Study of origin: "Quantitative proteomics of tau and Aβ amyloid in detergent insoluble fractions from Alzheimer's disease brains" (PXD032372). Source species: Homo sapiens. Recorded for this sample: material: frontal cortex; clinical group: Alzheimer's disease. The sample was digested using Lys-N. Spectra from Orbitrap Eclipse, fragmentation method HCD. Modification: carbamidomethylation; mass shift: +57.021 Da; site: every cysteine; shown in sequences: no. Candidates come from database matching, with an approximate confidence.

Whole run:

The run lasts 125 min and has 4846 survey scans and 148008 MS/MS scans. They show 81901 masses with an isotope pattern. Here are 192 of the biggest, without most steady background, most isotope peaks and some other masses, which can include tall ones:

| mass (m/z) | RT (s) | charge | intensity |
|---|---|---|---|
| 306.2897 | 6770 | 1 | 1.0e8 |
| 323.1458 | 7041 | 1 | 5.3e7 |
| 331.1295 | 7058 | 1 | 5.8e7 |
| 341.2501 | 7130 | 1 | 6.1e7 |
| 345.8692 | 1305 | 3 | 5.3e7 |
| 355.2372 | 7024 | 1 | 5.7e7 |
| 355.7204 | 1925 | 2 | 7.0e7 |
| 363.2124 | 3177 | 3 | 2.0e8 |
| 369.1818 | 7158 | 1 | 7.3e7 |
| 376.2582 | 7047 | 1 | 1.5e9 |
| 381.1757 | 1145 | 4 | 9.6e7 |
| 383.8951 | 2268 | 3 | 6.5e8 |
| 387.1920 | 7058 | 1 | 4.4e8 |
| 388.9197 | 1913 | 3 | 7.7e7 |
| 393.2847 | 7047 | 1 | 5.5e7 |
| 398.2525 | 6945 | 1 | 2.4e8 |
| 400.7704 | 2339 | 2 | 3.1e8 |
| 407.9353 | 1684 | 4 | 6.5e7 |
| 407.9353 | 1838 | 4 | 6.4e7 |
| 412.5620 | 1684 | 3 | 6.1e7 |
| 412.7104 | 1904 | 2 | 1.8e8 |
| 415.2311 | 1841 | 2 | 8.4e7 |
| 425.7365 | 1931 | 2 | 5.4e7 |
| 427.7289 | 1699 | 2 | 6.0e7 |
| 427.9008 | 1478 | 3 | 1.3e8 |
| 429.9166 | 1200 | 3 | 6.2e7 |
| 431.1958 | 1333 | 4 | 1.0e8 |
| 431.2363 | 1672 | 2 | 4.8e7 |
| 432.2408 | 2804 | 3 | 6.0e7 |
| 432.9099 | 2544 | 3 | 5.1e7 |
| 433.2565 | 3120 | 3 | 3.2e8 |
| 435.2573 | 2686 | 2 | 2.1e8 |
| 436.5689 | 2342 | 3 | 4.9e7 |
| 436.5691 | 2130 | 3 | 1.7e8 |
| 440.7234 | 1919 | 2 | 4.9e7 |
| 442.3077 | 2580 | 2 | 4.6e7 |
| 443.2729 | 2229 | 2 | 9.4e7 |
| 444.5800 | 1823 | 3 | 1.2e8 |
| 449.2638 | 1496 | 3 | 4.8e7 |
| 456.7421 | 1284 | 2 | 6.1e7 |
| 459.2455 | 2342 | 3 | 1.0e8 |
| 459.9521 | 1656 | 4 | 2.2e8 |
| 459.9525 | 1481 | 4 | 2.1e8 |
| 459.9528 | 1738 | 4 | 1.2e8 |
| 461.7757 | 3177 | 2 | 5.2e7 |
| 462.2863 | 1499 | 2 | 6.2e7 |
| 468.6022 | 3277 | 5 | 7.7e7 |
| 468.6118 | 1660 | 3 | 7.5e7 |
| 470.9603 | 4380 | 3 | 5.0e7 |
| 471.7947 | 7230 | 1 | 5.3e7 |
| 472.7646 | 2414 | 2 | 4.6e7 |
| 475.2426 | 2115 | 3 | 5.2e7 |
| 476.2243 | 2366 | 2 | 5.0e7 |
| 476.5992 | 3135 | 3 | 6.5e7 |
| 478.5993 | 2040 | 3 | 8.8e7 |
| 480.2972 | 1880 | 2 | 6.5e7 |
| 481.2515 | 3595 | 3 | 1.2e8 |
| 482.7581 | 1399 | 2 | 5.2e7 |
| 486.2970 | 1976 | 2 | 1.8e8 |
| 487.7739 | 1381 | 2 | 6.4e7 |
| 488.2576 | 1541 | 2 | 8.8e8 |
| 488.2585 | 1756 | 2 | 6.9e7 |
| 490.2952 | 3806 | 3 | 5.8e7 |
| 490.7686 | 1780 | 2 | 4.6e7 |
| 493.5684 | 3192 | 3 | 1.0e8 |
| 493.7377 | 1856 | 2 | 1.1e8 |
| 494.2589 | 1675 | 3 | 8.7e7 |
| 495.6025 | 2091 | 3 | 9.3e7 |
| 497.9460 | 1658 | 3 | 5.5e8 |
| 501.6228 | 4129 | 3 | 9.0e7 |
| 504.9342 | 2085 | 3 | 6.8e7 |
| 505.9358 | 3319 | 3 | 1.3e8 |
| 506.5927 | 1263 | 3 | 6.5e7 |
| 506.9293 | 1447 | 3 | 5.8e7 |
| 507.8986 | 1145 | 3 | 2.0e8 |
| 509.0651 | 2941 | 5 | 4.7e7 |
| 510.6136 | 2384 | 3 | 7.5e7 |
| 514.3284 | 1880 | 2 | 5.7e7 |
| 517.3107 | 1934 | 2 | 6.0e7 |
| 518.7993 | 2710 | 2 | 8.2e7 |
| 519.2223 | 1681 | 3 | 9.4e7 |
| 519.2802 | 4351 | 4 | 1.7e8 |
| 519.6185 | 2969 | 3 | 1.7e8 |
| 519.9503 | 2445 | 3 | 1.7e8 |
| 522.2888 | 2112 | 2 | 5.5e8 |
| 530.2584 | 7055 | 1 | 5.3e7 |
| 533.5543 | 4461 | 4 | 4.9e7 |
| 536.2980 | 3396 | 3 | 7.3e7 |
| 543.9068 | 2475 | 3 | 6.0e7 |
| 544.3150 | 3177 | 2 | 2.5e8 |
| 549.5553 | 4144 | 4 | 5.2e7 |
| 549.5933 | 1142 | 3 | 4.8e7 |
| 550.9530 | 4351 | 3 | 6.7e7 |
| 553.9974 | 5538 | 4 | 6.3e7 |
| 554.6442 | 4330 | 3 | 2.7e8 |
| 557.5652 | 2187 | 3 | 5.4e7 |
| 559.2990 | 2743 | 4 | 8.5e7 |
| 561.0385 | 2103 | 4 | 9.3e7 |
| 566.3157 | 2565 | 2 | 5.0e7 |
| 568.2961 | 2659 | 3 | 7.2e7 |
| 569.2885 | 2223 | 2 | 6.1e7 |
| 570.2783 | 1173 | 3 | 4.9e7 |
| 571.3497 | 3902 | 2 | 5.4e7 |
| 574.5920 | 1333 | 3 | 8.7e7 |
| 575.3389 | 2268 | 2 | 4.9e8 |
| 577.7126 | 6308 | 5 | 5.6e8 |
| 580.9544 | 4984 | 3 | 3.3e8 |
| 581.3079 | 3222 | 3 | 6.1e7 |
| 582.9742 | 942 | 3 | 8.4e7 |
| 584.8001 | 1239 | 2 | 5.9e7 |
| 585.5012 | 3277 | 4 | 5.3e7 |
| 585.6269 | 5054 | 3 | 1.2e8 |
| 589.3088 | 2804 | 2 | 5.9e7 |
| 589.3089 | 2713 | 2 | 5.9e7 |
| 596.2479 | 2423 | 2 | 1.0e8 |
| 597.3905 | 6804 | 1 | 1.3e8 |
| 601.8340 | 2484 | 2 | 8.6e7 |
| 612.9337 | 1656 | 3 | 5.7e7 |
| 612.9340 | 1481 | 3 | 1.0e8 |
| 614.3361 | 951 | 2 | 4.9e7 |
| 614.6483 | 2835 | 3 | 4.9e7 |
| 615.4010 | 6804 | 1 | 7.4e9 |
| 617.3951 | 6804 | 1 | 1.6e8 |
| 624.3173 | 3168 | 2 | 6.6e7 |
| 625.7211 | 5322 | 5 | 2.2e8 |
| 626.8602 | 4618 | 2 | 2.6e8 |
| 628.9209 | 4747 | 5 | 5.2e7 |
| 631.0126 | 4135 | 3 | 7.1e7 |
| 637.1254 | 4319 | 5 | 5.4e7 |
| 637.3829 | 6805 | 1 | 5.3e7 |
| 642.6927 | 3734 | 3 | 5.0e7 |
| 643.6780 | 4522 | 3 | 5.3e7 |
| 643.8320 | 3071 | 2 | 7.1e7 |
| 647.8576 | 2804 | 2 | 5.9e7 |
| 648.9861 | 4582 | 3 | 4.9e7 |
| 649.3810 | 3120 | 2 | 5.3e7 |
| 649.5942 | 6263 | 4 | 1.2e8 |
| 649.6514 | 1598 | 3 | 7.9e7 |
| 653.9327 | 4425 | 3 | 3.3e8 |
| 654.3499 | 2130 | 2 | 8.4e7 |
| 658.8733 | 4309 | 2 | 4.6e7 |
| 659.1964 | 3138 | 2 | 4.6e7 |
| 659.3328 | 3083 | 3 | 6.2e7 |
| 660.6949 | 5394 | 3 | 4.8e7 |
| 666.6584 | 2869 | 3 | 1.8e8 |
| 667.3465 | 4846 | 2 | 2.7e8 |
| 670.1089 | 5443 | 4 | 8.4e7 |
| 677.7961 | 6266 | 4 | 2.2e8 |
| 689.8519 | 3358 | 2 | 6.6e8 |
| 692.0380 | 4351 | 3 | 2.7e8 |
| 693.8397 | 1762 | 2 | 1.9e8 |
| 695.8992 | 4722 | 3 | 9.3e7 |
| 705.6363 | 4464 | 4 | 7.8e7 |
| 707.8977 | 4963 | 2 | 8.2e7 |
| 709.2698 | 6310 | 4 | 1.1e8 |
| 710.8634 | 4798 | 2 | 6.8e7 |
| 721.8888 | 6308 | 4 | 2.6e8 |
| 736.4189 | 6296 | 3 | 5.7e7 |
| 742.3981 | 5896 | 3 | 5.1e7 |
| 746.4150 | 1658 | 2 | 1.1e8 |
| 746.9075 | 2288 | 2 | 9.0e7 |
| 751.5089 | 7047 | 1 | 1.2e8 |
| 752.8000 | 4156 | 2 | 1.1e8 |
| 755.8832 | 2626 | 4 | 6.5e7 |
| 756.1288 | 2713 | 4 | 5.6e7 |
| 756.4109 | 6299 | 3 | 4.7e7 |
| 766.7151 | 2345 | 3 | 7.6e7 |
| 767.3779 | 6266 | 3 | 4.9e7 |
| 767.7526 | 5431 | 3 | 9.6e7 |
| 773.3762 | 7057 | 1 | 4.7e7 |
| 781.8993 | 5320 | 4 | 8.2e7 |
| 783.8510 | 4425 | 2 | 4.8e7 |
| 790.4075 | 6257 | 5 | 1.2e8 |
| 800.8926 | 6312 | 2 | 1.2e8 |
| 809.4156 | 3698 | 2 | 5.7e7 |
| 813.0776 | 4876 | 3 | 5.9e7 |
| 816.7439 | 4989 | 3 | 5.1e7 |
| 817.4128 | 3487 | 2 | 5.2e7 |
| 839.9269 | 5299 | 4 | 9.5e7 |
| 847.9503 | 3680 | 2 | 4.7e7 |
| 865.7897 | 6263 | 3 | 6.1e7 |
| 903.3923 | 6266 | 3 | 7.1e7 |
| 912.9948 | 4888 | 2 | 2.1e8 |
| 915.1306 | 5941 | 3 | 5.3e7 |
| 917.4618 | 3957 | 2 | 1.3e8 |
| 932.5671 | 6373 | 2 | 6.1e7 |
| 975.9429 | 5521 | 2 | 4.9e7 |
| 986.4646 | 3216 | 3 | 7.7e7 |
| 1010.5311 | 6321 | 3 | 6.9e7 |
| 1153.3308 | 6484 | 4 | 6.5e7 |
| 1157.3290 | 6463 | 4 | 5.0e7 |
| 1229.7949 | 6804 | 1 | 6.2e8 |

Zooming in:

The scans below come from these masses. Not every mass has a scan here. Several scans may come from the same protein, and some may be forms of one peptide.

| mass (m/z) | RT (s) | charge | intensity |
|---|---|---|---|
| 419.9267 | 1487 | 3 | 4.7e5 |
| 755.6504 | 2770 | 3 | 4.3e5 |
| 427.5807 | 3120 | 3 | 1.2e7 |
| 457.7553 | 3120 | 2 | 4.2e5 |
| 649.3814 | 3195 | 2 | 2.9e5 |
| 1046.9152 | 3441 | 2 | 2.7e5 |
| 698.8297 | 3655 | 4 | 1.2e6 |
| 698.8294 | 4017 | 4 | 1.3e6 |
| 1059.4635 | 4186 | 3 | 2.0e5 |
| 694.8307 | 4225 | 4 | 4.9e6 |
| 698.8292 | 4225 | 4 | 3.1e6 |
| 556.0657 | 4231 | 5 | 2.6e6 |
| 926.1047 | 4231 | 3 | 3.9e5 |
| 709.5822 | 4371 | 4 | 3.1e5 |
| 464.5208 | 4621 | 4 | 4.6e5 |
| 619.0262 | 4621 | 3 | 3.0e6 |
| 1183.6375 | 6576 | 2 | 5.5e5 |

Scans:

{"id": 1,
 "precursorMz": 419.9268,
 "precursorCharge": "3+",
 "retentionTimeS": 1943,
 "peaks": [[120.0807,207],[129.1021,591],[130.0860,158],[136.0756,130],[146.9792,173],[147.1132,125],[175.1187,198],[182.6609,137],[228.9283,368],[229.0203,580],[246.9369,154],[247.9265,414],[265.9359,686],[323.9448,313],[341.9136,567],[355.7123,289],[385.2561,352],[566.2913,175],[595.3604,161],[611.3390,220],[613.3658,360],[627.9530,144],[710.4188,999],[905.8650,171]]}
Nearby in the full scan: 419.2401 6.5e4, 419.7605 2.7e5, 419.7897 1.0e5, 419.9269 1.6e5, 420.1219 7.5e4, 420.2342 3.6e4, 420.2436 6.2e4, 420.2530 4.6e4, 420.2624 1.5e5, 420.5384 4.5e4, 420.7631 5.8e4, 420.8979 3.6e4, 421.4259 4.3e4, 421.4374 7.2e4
Likeliest peptide: KKYKPLDLRP
Chance of being right: 0.90
Annotated peaks: b2^2 129.1021; imm Y 136.0756; y6^2 355.7123; y3 385.2561; y5-H2O 595.3604; y5 613.3658; y6 710.4188

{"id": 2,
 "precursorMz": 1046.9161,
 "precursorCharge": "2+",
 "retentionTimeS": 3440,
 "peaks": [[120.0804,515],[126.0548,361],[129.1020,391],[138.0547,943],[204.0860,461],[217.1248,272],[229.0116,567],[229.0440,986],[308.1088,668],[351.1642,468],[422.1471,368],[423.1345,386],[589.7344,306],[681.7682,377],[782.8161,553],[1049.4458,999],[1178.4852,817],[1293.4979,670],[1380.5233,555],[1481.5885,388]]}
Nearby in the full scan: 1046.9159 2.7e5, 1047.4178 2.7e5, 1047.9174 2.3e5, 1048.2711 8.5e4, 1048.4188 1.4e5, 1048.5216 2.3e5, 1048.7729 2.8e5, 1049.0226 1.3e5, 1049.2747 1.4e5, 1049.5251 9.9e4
Likeliest peptide: KSLGECCDVEDSTTCFNA
Chance of being right: 0.90
Annotated peaks: imm F 120.0804; y3 351.1642; internal CFN 422.1471; b10^2 589.7344; b12-H2O^2 681.7682; b14-H2O^2 782.8161; b9 1049.4458; b10 1178.4852; b11 1293.4979; b12 1380.5233; b13 1481.5885

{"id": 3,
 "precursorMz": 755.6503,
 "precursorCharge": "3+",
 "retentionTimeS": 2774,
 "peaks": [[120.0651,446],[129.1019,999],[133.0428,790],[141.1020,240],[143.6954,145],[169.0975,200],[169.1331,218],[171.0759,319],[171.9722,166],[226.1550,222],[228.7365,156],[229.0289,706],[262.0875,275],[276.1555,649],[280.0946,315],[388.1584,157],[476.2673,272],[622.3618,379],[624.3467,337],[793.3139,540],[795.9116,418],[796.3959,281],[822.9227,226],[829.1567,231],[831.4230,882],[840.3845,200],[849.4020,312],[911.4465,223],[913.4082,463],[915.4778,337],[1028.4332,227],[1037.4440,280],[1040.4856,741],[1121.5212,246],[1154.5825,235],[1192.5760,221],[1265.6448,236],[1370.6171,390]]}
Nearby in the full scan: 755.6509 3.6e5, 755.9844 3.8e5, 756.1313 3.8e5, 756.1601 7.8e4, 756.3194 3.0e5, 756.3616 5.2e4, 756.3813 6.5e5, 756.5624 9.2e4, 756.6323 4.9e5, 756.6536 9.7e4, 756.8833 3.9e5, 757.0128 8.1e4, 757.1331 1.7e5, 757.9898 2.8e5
Likeliest peptide: KSCESNSPFPVHPGTAECCT
Chance of being right: 0.90
Annotated peaks: y1 120.0651; imm C(cam) 133.0428; y2-H2O 262.0875; y2 280.0946; b7-H2O^2 388.1584; b7 793.3139; b16-NH3^2 840.3845; b17^2 913.4082; b9 1037.4440; b12 1370.6171

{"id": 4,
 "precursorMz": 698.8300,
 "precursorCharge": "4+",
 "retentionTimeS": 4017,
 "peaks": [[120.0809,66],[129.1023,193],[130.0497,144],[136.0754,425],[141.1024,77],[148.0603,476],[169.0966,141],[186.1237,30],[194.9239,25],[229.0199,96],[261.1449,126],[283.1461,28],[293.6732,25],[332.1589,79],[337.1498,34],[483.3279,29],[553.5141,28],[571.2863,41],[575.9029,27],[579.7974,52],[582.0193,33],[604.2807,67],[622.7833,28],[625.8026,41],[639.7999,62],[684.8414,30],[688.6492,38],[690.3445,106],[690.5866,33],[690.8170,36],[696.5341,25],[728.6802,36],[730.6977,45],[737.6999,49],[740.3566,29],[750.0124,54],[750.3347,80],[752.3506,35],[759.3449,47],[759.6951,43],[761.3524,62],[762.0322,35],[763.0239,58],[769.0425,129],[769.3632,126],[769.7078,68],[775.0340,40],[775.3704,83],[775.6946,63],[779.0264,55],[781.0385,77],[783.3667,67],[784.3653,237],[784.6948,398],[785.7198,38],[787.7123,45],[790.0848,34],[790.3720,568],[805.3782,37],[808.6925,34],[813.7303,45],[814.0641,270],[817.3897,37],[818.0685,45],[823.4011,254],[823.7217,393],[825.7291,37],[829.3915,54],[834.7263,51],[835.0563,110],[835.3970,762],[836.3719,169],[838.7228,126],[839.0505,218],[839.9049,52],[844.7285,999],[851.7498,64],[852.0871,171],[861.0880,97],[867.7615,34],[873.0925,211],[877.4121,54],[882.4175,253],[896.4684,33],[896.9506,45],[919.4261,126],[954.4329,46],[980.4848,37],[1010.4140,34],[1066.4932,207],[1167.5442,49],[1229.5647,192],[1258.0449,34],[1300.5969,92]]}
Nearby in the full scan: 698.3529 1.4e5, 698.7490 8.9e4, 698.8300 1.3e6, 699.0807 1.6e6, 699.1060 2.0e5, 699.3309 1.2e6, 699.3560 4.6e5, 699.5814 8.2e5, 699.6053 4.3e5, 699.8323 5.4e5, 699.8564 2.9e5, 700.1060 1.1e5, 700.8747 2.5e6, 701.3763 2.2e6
Likeliest peptide: KETRASERAEMM(ox)ELNDRFASYIE
Chance of being right: 0.65
Also possible: KETRASERAEM(ox)MELNDRFASYIE 0.35
Too few site-determining ions to place the modification firmly.
Annotated peaks, taking the likeliest candidate: imm F 120.0809; y1-H2O 130.0497; imm Y 136.0754; y1 148.0603; y2 261.1449; b5^2 293.6732; b10-NH3^2 571.2863; b10^2 579.7974; b17^3 688.6492; y12^2 752.3506; b19^3 761.3524; b13^2 783.3667; b20^3 790.3720; b14^2 839.9049; b21^3 844.7285; b22^3 882.4175; b16^2 954.4329

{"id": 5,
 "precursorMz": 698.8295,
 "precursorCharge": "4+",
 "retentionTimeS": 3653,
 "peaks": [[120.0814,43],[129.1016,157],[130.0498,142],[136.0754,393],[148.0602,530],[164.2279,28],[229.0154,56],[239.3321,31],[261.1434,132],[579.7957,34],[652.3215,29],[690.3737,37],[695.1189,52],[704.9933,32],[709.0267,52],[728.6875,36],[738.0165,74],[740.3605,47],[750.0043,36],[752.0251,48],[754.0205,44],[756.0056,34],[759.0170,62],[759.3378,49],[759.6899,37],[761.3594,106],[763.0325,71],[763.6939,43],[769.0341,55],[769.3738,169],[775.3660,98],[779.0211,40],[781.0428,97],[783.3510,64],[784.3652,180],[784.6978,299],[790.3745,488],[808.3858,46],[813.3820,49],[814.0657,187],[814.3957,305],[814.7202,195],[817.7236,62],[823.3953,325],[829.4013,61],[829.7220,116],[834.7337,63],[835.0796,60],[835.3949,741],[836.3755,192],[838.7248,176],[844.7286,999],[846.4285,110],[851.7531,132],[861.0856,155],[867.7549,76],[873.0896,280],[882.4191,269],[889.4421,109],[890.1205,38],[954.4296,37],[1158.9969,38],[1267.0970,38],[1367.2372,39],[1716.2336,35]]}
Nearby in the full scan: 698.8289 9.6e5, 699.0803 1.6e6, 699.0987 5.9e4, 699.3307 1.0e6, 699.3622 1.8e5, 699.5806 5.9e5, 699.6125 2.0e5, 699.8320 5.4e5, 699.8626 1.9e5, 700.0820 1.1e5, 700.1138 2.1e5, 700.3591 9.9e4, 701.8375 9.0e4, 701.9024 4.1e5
Likeliest peptide: KETRASERAEM(ox)MELNDRFASYIE
Chance of being right: 0.50
Also possible: KETRASERAEMM(ox)ELNDRFASYIE 0.40
Too few site-determining ions to place the modification firmly.
Annotated peaks, taking the likeliest candidate: imm F 120.0814; y1-H2O 130.0498; imm Y 136.0754; y1 148.0602; y2 261.1434; b10^2 579.7957; b19^3 761.3594; b13^2 783.3510; b20^3 790.3745; b21^3 844.7286; b22^3 882.4191; b16^2 954.4296

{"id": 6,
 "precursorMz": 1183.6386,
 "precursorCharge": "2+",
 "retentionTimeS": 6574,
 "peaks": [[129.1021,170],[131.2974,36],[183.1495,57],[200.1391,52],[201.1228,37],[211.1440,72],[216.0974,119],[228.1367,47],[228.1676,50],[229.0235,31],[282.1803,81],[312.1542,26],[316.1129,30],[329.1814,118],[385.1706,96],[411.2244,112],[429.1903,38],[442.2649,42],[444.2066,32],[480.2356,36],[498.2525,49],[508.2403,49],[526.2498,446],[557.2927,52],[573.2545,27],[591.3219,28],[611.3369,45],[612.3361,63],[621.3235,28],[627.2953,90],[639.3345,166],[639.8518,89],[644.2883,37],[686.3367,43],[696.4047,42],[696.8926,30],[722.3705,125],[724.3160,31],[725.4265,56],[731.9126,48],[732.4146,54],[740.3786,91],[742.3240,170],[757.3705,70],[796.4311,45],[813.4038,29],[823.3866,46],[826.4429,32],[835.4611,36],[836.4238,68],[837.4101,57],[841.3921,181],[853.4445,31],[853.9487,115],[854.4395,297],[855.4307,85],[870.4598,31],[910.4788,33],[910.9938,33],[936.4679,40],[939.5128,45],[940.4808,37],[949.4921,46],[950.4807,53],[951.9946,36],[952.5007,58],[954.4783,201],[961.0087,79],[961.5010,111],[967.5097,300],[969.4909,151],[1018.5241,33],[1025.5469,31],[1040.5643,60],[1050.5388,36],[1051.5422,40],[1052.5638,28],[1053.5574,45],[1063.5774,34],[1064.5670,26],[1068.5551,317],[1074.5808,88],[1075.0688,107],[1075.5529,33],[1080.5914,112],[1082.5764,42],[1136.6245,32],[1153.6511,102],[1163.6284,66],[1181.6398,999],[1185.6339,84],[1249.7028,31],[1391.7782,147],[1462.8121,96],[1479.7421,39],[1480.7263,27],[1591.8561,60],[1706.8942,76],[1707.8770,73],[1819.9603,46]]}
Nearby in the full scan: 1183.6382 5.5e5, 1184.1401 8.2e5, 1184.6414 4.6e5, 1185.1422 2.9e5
Likeliest peptide: KVPTADLEDVLPLAEDITNILS
Chance of being right: 0.99
Annotated peaks: y2-H2O 201.1228; b2-NH3 211.1440; b2 228.1676; internal PLA 282.1803; internal AED 316.1129; internal ITN 329.1814; internal PTAD 385.1706; internal PLAE 411.2244; internal ITNI 442.2649; internal DITN 444.2066; internal PTADL 498.2525; internal PLAED 526.2498; b11^2 591.3219; b6 612.3361; internal PTADLE 627.2953; internal PLAEDI 639.3345; b12^2 639.8518; b13^2 696.4047; b7 725.4265; b14^2 731.9126; b14^2+i 732.4146; b15^2 796.4311; b16^2 853.9487; b17^2 910.4788; b18-H2O^2 951.9946; b18-NH3^2 952.5007; b18^2 961.0087; b9 969.4909; a10 1040.5643; b10-H2O 1050.5388; b10-NH3 1051.5422; b10 1068.5551; b20^2 1074.5808; a11 1153.6511; b11-H2O 1163.6284; b11 1181.6398; y11 1185.6339; b13 1391.7782; b14 1462.8121; b15 1591.8561; b16 1706.8942; b17 1819.9603

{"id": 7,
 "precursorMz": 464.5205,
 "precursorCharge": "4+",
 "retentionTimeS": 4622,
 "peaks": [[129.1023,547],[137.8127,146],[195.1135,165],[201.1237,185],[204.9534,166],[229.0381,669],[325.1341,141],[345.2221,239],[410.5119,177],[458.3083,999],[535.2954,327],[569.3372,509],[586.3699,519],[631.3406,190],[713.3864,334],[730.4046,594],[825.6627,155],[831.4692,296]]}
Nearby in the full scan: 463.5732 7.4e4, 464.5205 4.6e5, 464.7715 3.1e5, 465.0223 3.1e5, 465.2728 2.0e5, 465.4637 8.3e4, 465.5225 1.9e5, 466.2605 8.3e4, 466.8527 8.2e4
Likeliest peptide: KQLDDLKVELSQLRVA
Chance of being right: 0.90
Annotated peaks: internal LS 201.1237; y3 345.2221; y4 458.3083; b9^2 535.2954; y5-NH3 569.3372; y5 586.3699; b6 713.3864

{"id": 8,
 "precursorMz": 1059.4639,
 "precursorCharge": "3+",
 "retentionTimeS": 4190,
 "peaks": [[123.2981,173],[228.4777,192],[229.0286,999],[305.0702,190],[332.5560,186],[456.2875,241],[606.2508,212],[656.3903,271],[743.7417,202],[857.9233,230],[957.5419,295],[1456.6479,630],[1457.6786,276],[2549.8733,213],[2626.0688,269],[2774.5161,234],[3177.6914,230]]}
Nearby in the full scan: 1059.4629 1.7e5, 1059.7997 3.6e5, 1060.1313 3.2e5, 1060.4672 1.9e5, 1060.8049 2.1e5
Likeliest peptide: KEVVSLTEACCAEGADPDCYDTRTSALSA
Chance of being right: 0.60
Annotated peaks: b4 456.2875; b6 656.3903; b9 957.5419; y13 1456.6479

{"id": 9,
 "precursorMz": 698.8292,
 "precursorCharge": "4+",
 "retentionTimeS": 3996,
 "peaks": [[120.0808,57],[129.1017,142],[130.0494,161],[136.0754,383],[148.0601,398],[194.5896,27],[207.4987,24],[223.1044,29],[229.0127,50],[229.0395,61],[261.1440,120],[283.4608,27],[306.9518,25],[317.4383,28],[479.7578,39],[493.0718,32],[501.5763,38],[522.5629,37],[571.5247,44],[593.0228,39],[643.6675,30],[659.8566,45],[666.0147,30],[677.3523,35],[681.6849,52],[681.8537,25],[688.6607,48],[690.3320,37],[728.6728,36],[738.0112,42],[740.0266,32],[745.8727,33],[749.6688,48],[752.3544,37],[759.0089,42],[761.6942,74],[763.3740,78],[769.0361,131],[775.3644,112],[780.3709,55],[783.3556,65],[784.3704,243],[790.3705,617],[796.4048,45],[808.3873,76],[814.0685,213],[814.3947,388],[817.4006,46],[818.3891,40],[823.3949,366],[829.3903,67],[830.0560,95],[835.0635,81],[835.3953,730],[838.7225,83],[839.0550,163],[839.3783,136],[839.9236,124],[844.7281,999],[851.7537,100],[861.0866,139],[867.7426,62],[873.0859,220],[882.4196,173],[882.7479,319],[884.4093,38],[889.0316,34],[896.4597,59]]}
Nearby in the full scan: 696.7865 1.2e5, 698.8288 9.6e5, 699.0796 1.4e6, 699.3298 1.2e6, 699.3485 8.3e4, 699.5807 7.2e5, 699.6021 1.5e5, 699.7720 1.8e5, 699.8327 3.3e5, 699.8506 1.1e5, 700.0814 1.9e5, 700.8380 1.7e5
Likeliest peptide: KETRASERAEMM(ox)ELNDRFASYIE
Chance of being right: 0.50
Also possible: KETRASERAEM(ox)MELNDRFASYIE 0.40
Too few site-determining ions to place the modification firmly.
Annotated peaks, taking the likeliest candidate: imm F 120.0808; y1-H2O 130.0494; imm Y 136.0754; y1 148.0601; y2 261.1440; b8^2 479.7578; b17^3 688.6607; b13^2 783.3556; b20^3 790.3705; b21^3 844.7281; b22^3 882.4196; b22^3+i 882.7479

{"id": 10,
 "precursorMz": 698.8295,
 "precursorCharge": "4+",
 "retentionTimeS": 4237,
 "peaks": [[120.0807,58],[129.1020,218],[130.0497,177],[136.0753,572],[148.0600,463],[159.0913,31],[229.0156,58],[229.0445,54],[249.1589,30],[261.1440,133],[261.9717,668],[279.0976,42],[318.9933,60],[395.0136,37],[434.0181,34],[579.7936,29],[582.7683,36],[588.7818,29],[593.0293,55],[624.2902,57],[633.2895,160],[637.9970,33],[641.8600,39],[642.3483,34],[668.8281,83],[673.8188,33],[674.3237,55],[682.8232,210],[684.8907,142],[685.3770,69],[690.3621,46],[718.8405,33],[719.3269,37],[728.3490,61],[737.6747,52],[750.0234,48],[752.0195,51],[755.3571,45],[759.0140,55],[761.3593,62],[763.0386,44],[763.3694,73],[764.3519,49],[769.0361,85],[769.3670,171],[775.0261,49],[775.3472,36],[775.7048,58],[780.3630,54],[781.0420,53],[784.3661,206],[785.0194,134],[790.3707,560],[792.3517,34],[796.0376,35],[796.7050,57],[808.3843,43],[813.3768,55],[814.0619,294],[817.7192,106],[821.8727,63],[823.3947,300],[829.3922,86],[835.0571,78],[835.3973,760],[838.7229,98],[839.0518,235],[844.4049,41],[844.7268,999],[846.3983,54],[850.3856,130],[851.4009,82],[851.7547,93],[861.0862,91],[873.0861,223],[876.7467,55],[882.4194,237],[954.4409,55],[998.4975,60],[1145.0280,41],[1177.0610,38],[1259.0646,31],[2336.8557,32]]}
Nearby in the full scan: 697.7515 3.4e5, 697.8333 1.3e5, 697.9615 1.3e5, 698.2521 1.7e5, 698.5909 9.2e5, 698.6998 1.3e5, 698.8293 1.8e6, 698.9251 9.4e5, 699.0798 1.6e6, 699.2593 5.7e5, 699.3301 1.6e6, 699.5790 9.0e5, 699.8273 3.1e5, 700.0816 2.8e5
Likeliest peptide: KETRASERAEMM(ox)ELNDRFASYIE
Chance of being right: 0.45
Also possible: KETRASERAEM(ox)MELNDRFASYIE 0.45
Too few site-determining ions to place the modification firmly.
Annotated peaks, taking the likeliest candidate: imm F 120.0807; y1-H2O 130.0497; imm Y 136.0753; y1 148.0600; y2 261.1440; b10^2 579.7936; b12^2 718.8405; b18^3 737.6747; b19^3 761.3593; b20^3 790.3707; b21^3 844.7268; b22^3 882.4194; b16^2 954.4409; y21-H2O^2 1259.0646

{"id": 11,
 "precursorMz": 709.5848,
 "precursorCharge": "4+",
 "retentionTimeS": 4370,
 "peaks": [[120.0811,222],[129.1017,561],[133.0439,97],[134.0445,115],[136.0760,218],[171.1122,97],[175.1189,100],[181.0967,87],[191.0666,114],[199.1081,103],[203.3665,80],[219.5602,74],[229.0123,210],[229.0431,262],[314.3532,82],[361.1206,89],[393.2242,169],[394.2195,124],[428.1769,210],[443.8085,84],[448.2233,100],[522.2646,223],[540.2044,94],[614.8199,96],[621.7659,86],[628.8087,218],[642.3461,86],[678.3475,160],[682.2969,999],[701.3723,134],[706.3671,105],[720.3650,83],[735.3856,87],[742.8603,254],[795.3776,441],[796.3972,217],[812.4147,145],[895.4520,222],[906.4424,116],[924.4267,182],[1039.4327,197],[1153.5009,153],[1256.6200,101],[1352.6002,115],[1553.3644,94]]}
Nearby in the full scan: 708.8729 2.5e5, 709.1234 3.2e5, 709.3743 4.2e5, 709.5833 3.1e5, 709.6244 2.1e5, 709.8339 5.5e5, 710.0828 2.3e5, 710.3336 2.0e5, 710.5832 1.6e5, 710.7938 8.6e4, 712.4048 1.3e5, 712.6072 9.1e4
Likeliest peptide: KHQPQEFPTYVEPTNDEICEAFR
Chance of being right: 0.90
Annotated peaks: imm F 120.0811; imm C(cam) 133.0439; imm Y 136.0760; internal PT-CO 171.1122; y1 175.1189; internal PT-H2O 181.0967; internal PT 199.1081; y3 393.2242; b3 394.2195; internal PTND 428.1769; b7^2 448.2233; y4 522.2646; b10^2 628.8087; b11^2 678.3475; y5 682.2969; b12^2 742.8603; y6 795.3776; b7 895.4520; y7 924.4267; y8 1039.4327; y9 1153.5009; b10 1256.6200

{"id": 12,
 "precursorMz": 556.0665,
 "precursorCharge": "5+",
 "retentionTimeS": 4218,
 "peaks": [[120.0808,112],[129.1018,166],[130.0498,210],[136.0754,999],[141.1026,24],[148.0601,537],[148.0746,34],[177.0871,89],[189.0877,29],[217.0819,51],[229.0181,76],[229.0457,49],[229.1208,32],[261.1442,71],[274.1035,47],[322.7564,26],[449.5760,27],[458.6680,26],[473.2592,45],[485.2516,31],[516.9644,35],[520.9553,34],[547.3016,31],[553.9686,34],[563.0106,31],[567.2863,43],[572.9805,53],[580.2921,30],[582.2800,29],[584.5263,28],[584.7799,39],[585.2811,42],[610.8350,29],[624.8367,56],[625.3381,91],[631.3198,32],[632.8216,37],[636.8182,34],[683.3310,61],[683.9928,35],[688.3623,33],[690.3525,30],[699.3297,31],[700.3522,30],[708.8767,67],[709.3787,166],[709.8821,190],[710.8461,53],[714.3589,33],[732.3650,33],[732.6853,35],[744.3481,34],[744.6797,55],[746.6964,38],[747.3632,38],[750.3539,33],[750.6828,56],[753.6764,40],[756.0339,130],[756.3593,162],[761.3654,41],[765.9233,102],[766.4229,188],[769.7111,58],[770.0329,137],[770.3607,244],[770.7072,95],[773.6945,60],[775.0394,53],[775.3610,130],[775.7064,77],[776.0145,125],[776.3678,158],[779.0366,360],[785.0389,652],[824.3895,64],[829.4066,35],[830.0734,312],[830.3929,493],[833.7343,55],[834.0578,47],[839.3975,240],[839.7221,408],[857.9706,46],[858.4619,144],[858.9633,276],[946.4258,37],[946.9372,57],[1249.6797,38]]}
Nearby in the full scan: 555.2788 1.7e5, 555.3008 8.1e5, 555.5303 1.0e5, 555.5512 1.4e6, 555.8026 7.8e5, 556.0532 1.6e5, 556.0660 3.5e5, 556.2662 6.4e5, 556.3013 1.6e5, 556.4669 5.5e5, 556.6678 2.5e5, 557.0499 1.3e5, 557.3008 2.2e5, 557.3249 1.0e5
Likeliest peptide: KETRASERAEMMELNDRFASYIE
Chance of being right: 0.90
Annotated peaks: imm F 120.0808; y1-H2O 130.0498; imm Y 136.0754; y1 148.0601; y2 261.1442; y5 582.2800; b17^3 683.3310; b12^2 710.8461; y12^2 744.3481; b19^3 756.0339; b13^2 775.3610; b20^3 785.0389; b21^3 839.3975; b16^2 946.4258

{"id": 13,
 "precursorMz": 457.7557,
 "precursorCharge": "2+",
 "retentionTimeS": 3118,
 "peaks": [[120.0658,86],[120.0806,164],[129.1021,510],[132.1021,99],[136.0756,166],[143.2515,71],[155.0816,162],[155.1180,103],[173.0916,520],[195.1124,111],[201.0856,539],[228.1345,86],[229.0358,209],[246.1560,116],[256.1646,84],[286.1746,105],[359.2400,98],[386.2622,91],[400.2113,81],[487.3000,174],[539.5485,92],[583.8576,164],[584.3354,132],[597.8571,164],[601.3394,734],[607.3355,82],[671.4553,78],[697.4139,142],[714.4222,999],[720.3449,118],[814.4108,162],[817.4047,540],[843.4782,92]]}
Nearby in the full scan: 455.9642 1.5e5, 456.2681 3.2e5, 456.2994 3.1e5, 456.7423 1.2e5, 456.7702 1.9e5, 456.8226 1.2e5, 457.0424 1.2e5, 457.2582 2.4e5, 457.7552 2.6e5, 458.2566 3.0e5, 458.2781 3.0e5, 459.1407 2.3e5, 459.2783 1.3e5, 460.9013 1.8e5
Likeliest peptide: AELNQLRA
Chance of being right: 0.99
Annotated peaks: a2 173.0916; b2 201.0856; internal LN 228.1345; y2 246.1560; a3 286.1746; y3 359.2400; y4 487.3000; y5 601.3394; y6 714.4222; y7 843.4782

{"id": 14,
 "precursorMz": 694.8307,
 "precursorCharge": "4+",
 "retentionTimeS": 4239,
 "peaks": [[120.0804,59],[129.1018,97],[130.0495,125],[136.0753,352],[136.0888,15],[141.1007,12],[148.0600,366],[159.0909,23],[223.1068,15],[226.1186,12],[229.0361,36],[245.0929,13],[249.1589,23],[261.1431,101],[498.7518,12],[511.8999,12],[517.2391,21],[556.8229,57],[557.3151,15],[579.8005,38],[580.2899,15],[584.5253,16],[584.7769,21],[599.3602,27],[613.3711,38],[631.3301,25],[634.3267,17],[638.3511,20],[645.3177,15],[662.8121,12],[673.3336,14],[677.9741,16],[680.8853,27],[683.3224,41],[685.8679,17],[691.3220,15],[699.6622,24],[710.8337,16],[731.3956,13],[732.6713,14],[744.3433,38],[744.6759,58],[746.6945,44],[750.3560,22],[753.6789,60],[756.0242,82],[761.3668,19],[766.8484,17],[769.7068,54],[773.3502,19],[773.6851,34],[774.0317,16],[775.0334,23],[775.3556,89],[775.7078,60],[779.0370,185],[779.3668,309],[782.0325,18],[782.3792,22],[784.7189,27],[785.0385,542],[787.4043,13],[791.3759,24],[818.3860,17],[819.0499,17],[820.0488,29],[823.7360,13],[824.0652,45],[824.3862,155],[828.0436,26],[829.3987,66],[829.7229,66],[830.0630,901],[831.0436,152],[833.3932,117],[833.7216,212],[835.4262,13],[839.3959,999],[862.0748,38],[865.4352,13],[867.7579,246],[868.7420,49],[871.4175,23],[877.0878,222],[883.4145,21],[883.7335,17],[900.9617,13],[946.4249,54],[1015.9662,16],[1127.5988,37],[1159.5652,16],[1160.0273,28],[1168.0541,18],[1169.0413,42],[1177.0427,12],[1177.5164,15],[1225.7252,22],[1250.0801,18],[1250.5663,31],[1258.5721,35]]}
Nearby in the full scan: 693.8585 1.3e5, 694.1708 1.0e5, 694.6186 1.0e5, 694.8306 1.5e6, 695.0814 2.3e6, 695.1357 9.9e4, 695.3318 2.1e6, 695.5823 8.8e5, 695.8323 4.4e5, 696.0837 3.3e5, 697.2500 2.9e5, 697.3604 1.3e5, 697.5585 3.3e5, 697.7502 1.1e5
Same neutral mass as scan 12, in a different charge state and at about the same time. Shared peaks include that scan's b16^2, b17^3, b19^3, b20^3, b21^3, y1, y2 and y12^2.
Likeliest peptide: KETRASERAEMMELNDRFASYIE
Chance of being right: 0.99
Annotated peaks: imm F 120.0804; y1-H2O 130.0495; imm Y 136.0753; y1 148.0600; y2 261.1431; b13^3 517.2391; b10^2 579.8005; b11^2 645.3177; b17^3 683.3224; b12^2 710.8337; y12^2 744.3433; b19^3 756.0242; b13-NH3^2 766.8484; b13^2 775.3556; b20^3 785.0385; b21^3 839.3959; b22^3 877.0878; y22^3 883.4145; b16^2 946.4249; b17-NH3^2 1015.9662; b20-H2O^2 1168.0541; b20^2 1177.0427; b21-NH3^2 1250.0801; b21^2 1258.5721

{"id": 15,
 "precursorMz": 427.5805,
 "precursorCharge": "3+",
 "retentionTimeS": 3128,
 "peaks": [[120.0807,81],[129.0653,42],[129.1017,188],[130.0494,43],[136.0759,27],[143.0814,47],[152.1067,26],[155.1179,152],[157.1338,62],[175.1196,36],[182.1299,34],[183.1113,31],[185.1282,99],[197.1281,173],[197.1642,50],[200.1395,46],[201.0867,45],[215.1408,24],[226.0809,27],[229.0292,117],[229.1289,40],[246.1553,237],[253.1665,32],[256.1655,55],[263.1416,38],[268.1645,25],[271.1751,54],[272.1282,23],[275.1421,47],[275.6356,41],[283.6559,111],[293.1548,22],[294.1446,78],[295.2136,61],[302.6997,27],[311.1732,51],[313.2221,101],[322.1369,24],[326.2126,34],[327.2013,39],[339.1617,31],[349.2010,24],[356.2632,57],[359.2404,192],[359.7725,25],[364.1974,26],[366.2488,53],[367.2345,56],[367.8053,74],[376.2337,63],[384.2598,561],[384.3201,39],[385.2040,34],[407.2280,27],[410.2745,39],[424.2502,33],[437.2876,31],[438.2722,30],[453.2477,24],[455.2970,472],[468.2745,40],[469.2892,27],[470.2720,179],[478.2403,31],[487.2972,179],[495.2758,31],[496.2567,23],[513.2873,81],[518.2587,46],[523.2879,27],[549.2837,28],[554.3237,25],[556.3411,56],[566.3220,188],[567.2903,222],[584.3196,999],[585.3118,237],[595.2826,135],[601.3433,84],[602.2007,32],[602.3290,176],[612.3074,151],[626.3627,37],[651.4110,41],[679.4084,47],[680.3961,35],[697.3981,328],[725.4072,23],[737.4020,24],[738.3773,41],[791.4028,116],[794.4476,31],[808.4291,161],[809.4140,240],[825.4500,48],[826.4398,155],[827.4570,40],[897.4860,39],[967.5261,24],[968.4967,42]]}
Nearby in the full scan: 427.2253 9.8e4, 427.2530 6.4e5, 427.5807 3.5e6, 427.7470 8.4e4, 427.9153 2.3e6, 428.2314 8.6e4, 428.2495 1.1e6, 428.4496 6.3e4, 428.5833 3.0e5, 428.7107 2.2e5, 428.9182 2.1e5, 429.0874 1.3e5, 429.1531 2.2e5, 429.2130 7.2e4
Compared with scan 13, this peptide measures about 366.22 Da heavier. The two peak together, so the shorter may have broken off the longer in the ion source. Shared peaks include scan 13's y2, y3 and y4.
Likeliest peptide: KALAAELN(-nh3)QLRA
Chance of being right: 0.75
Annotated peaks: internal AA 143.0814; internal AL-CO 157.1338; b2-H2O 182.1299; b2-NH3 183.1113; internal AL 185.1282; b2 200.1395; internal AE 201.0867; internal N(-nh3)Q 226.0809; y2-NH3 229.1289; y2 246.1553; internal ALA 256.1655; b3-H2O 295.2136; b3 313.2221; internal ALAA 327.2013; y6^2 349.2010; a4 356.2632; y3 359.2404; b4-H2O 366.2488; b4-NH3 367.2345; b4 384.2598; b5-H2O 437.2876; b5-NH3 438.2722; b5 455.2970; y4-H2O 469.2892; y4-NH3 470.2720; y4 487.2972; b6-H2O 566.3220; y5-NH3 567.2903; y5 584.3196; b7-H2O 679.4084; b7-NH3 680.3961; y6 697.3981; b8 794.4476; y7-H2O 808.4291; y7-NH3 809.4140; y7 826.4398; y8 897.4860

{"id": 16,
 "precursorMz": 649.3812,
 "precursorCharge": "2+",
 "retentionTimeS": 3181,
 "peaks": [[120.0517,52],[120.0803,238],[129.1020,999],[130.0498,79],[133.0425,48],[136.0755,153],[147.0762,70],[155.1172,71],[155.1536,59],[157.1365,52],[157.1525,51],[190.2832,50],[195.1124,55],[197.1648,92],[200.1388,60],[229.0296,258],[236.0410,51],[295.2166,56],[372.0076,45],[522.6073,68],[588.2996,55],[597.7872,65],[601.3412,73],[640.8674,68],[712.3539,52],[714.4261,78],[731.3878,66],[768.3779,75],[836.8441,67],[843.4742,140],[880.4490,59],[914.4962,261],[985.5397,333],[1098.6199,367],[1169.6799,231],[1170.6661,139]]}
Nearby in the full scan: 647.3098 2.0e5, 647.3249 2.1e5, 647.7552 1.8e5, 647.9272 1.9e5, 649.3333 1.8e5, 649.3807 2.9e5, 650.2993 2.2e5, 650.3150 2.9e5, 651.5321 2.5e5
Relative to scan 13, this peptide measures about 383.25 Da heavier. Shared peaks include scan 13's y5, y6 and y7.
Likeliest peptide: KALAAELNQLRA
Chance of being right: 0.99
Annotated peaks: b2 200.1388; b3-H2O 295.2166; y5 601.3412; p-NH3^2 640.8674; y6 714.4261; y7 843.4742; y8 914.4962; y9 985.5397; y10 1098.6199; y11 1169.6799

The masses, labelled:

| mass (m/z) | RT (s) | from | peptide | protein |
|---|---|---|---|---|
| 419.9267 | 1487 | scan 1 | KKYKPLDLRP | RPL35 |
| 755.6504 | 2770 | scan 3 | KSCESNSPFPVHPGTAECCT | GC |
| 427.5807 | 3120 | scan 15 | KALAAELN(-nh3)QLRA (uncertain) | GFAP, if the peptide is right |
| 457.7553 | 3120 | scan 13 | AELNQLRA | GFAP |
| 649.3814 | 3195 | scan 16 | KALAAELNQLRA | GFAP |
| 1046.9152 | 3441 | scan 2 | KSLGECCDVEDSTTCFNA | GC |
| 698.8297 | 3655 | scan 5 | KETRASERAEM(ox)MELNDRFASYIE (site uncertain) | GFAP |
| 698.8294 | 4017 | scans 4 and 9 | KETRASERAEMM(ox)ELNDRFASYIE (site uncertain) | GFAP |
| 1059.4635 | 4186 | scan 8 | KEVVSLTEACCAEGADPDCYDTRTSALSA (uncertain) | GC, if the peptide is right |
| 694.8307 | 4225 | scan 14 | KETRASERAEMMELNDRFASYIE | GFAP |
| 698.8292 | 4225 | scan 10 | KETRASERAEMM(ox)ELNDRFASYIE (site uncertain) | GFAP |
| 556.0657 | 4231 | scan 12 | KETRASERAEMMELNDRFASYIE | GFAP |
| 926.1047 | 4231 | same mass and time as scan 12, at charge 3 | KETRASERAEMMELNDRFASYIE | GFAP |
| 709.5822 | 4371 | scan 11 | KHQPQEFPTYVEPTNDEICEAFR | GC |
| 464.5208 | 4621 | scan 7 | KQLDDLKVELSQLRVA | RPL35 |
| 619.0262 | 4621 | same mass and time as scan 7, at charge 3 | KQLDDLKVELSQLRVA | RPL35 |
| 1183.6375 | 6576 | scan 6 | KVPTADLEDVLPLAEDITNILS | GC |

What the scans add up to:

- Scans 1 and 7: 2 peptides of Large ribosomal subunit protein uL29 (RPL35, P42766). These scans cover residues 19-34 and 76-85 of its 123 residues.
- Scans 2, 3, 6 and 11: 4 peptides of Vitamin D-binding protein (GC, P02774). These scans cover residues 94-113, 127-149, 242-263 and 370-387 of its 474 residues. Scan 8 may belong here too.
- Scans 4, 5, 9, 10, 12, 13, 14 and 16: 3 peptides of Glial fibrillary acidic protein (GFAP, P14136). These scans cover residues 63-85 and 95-106 of its 432 residues. Scan 15 may belong here too.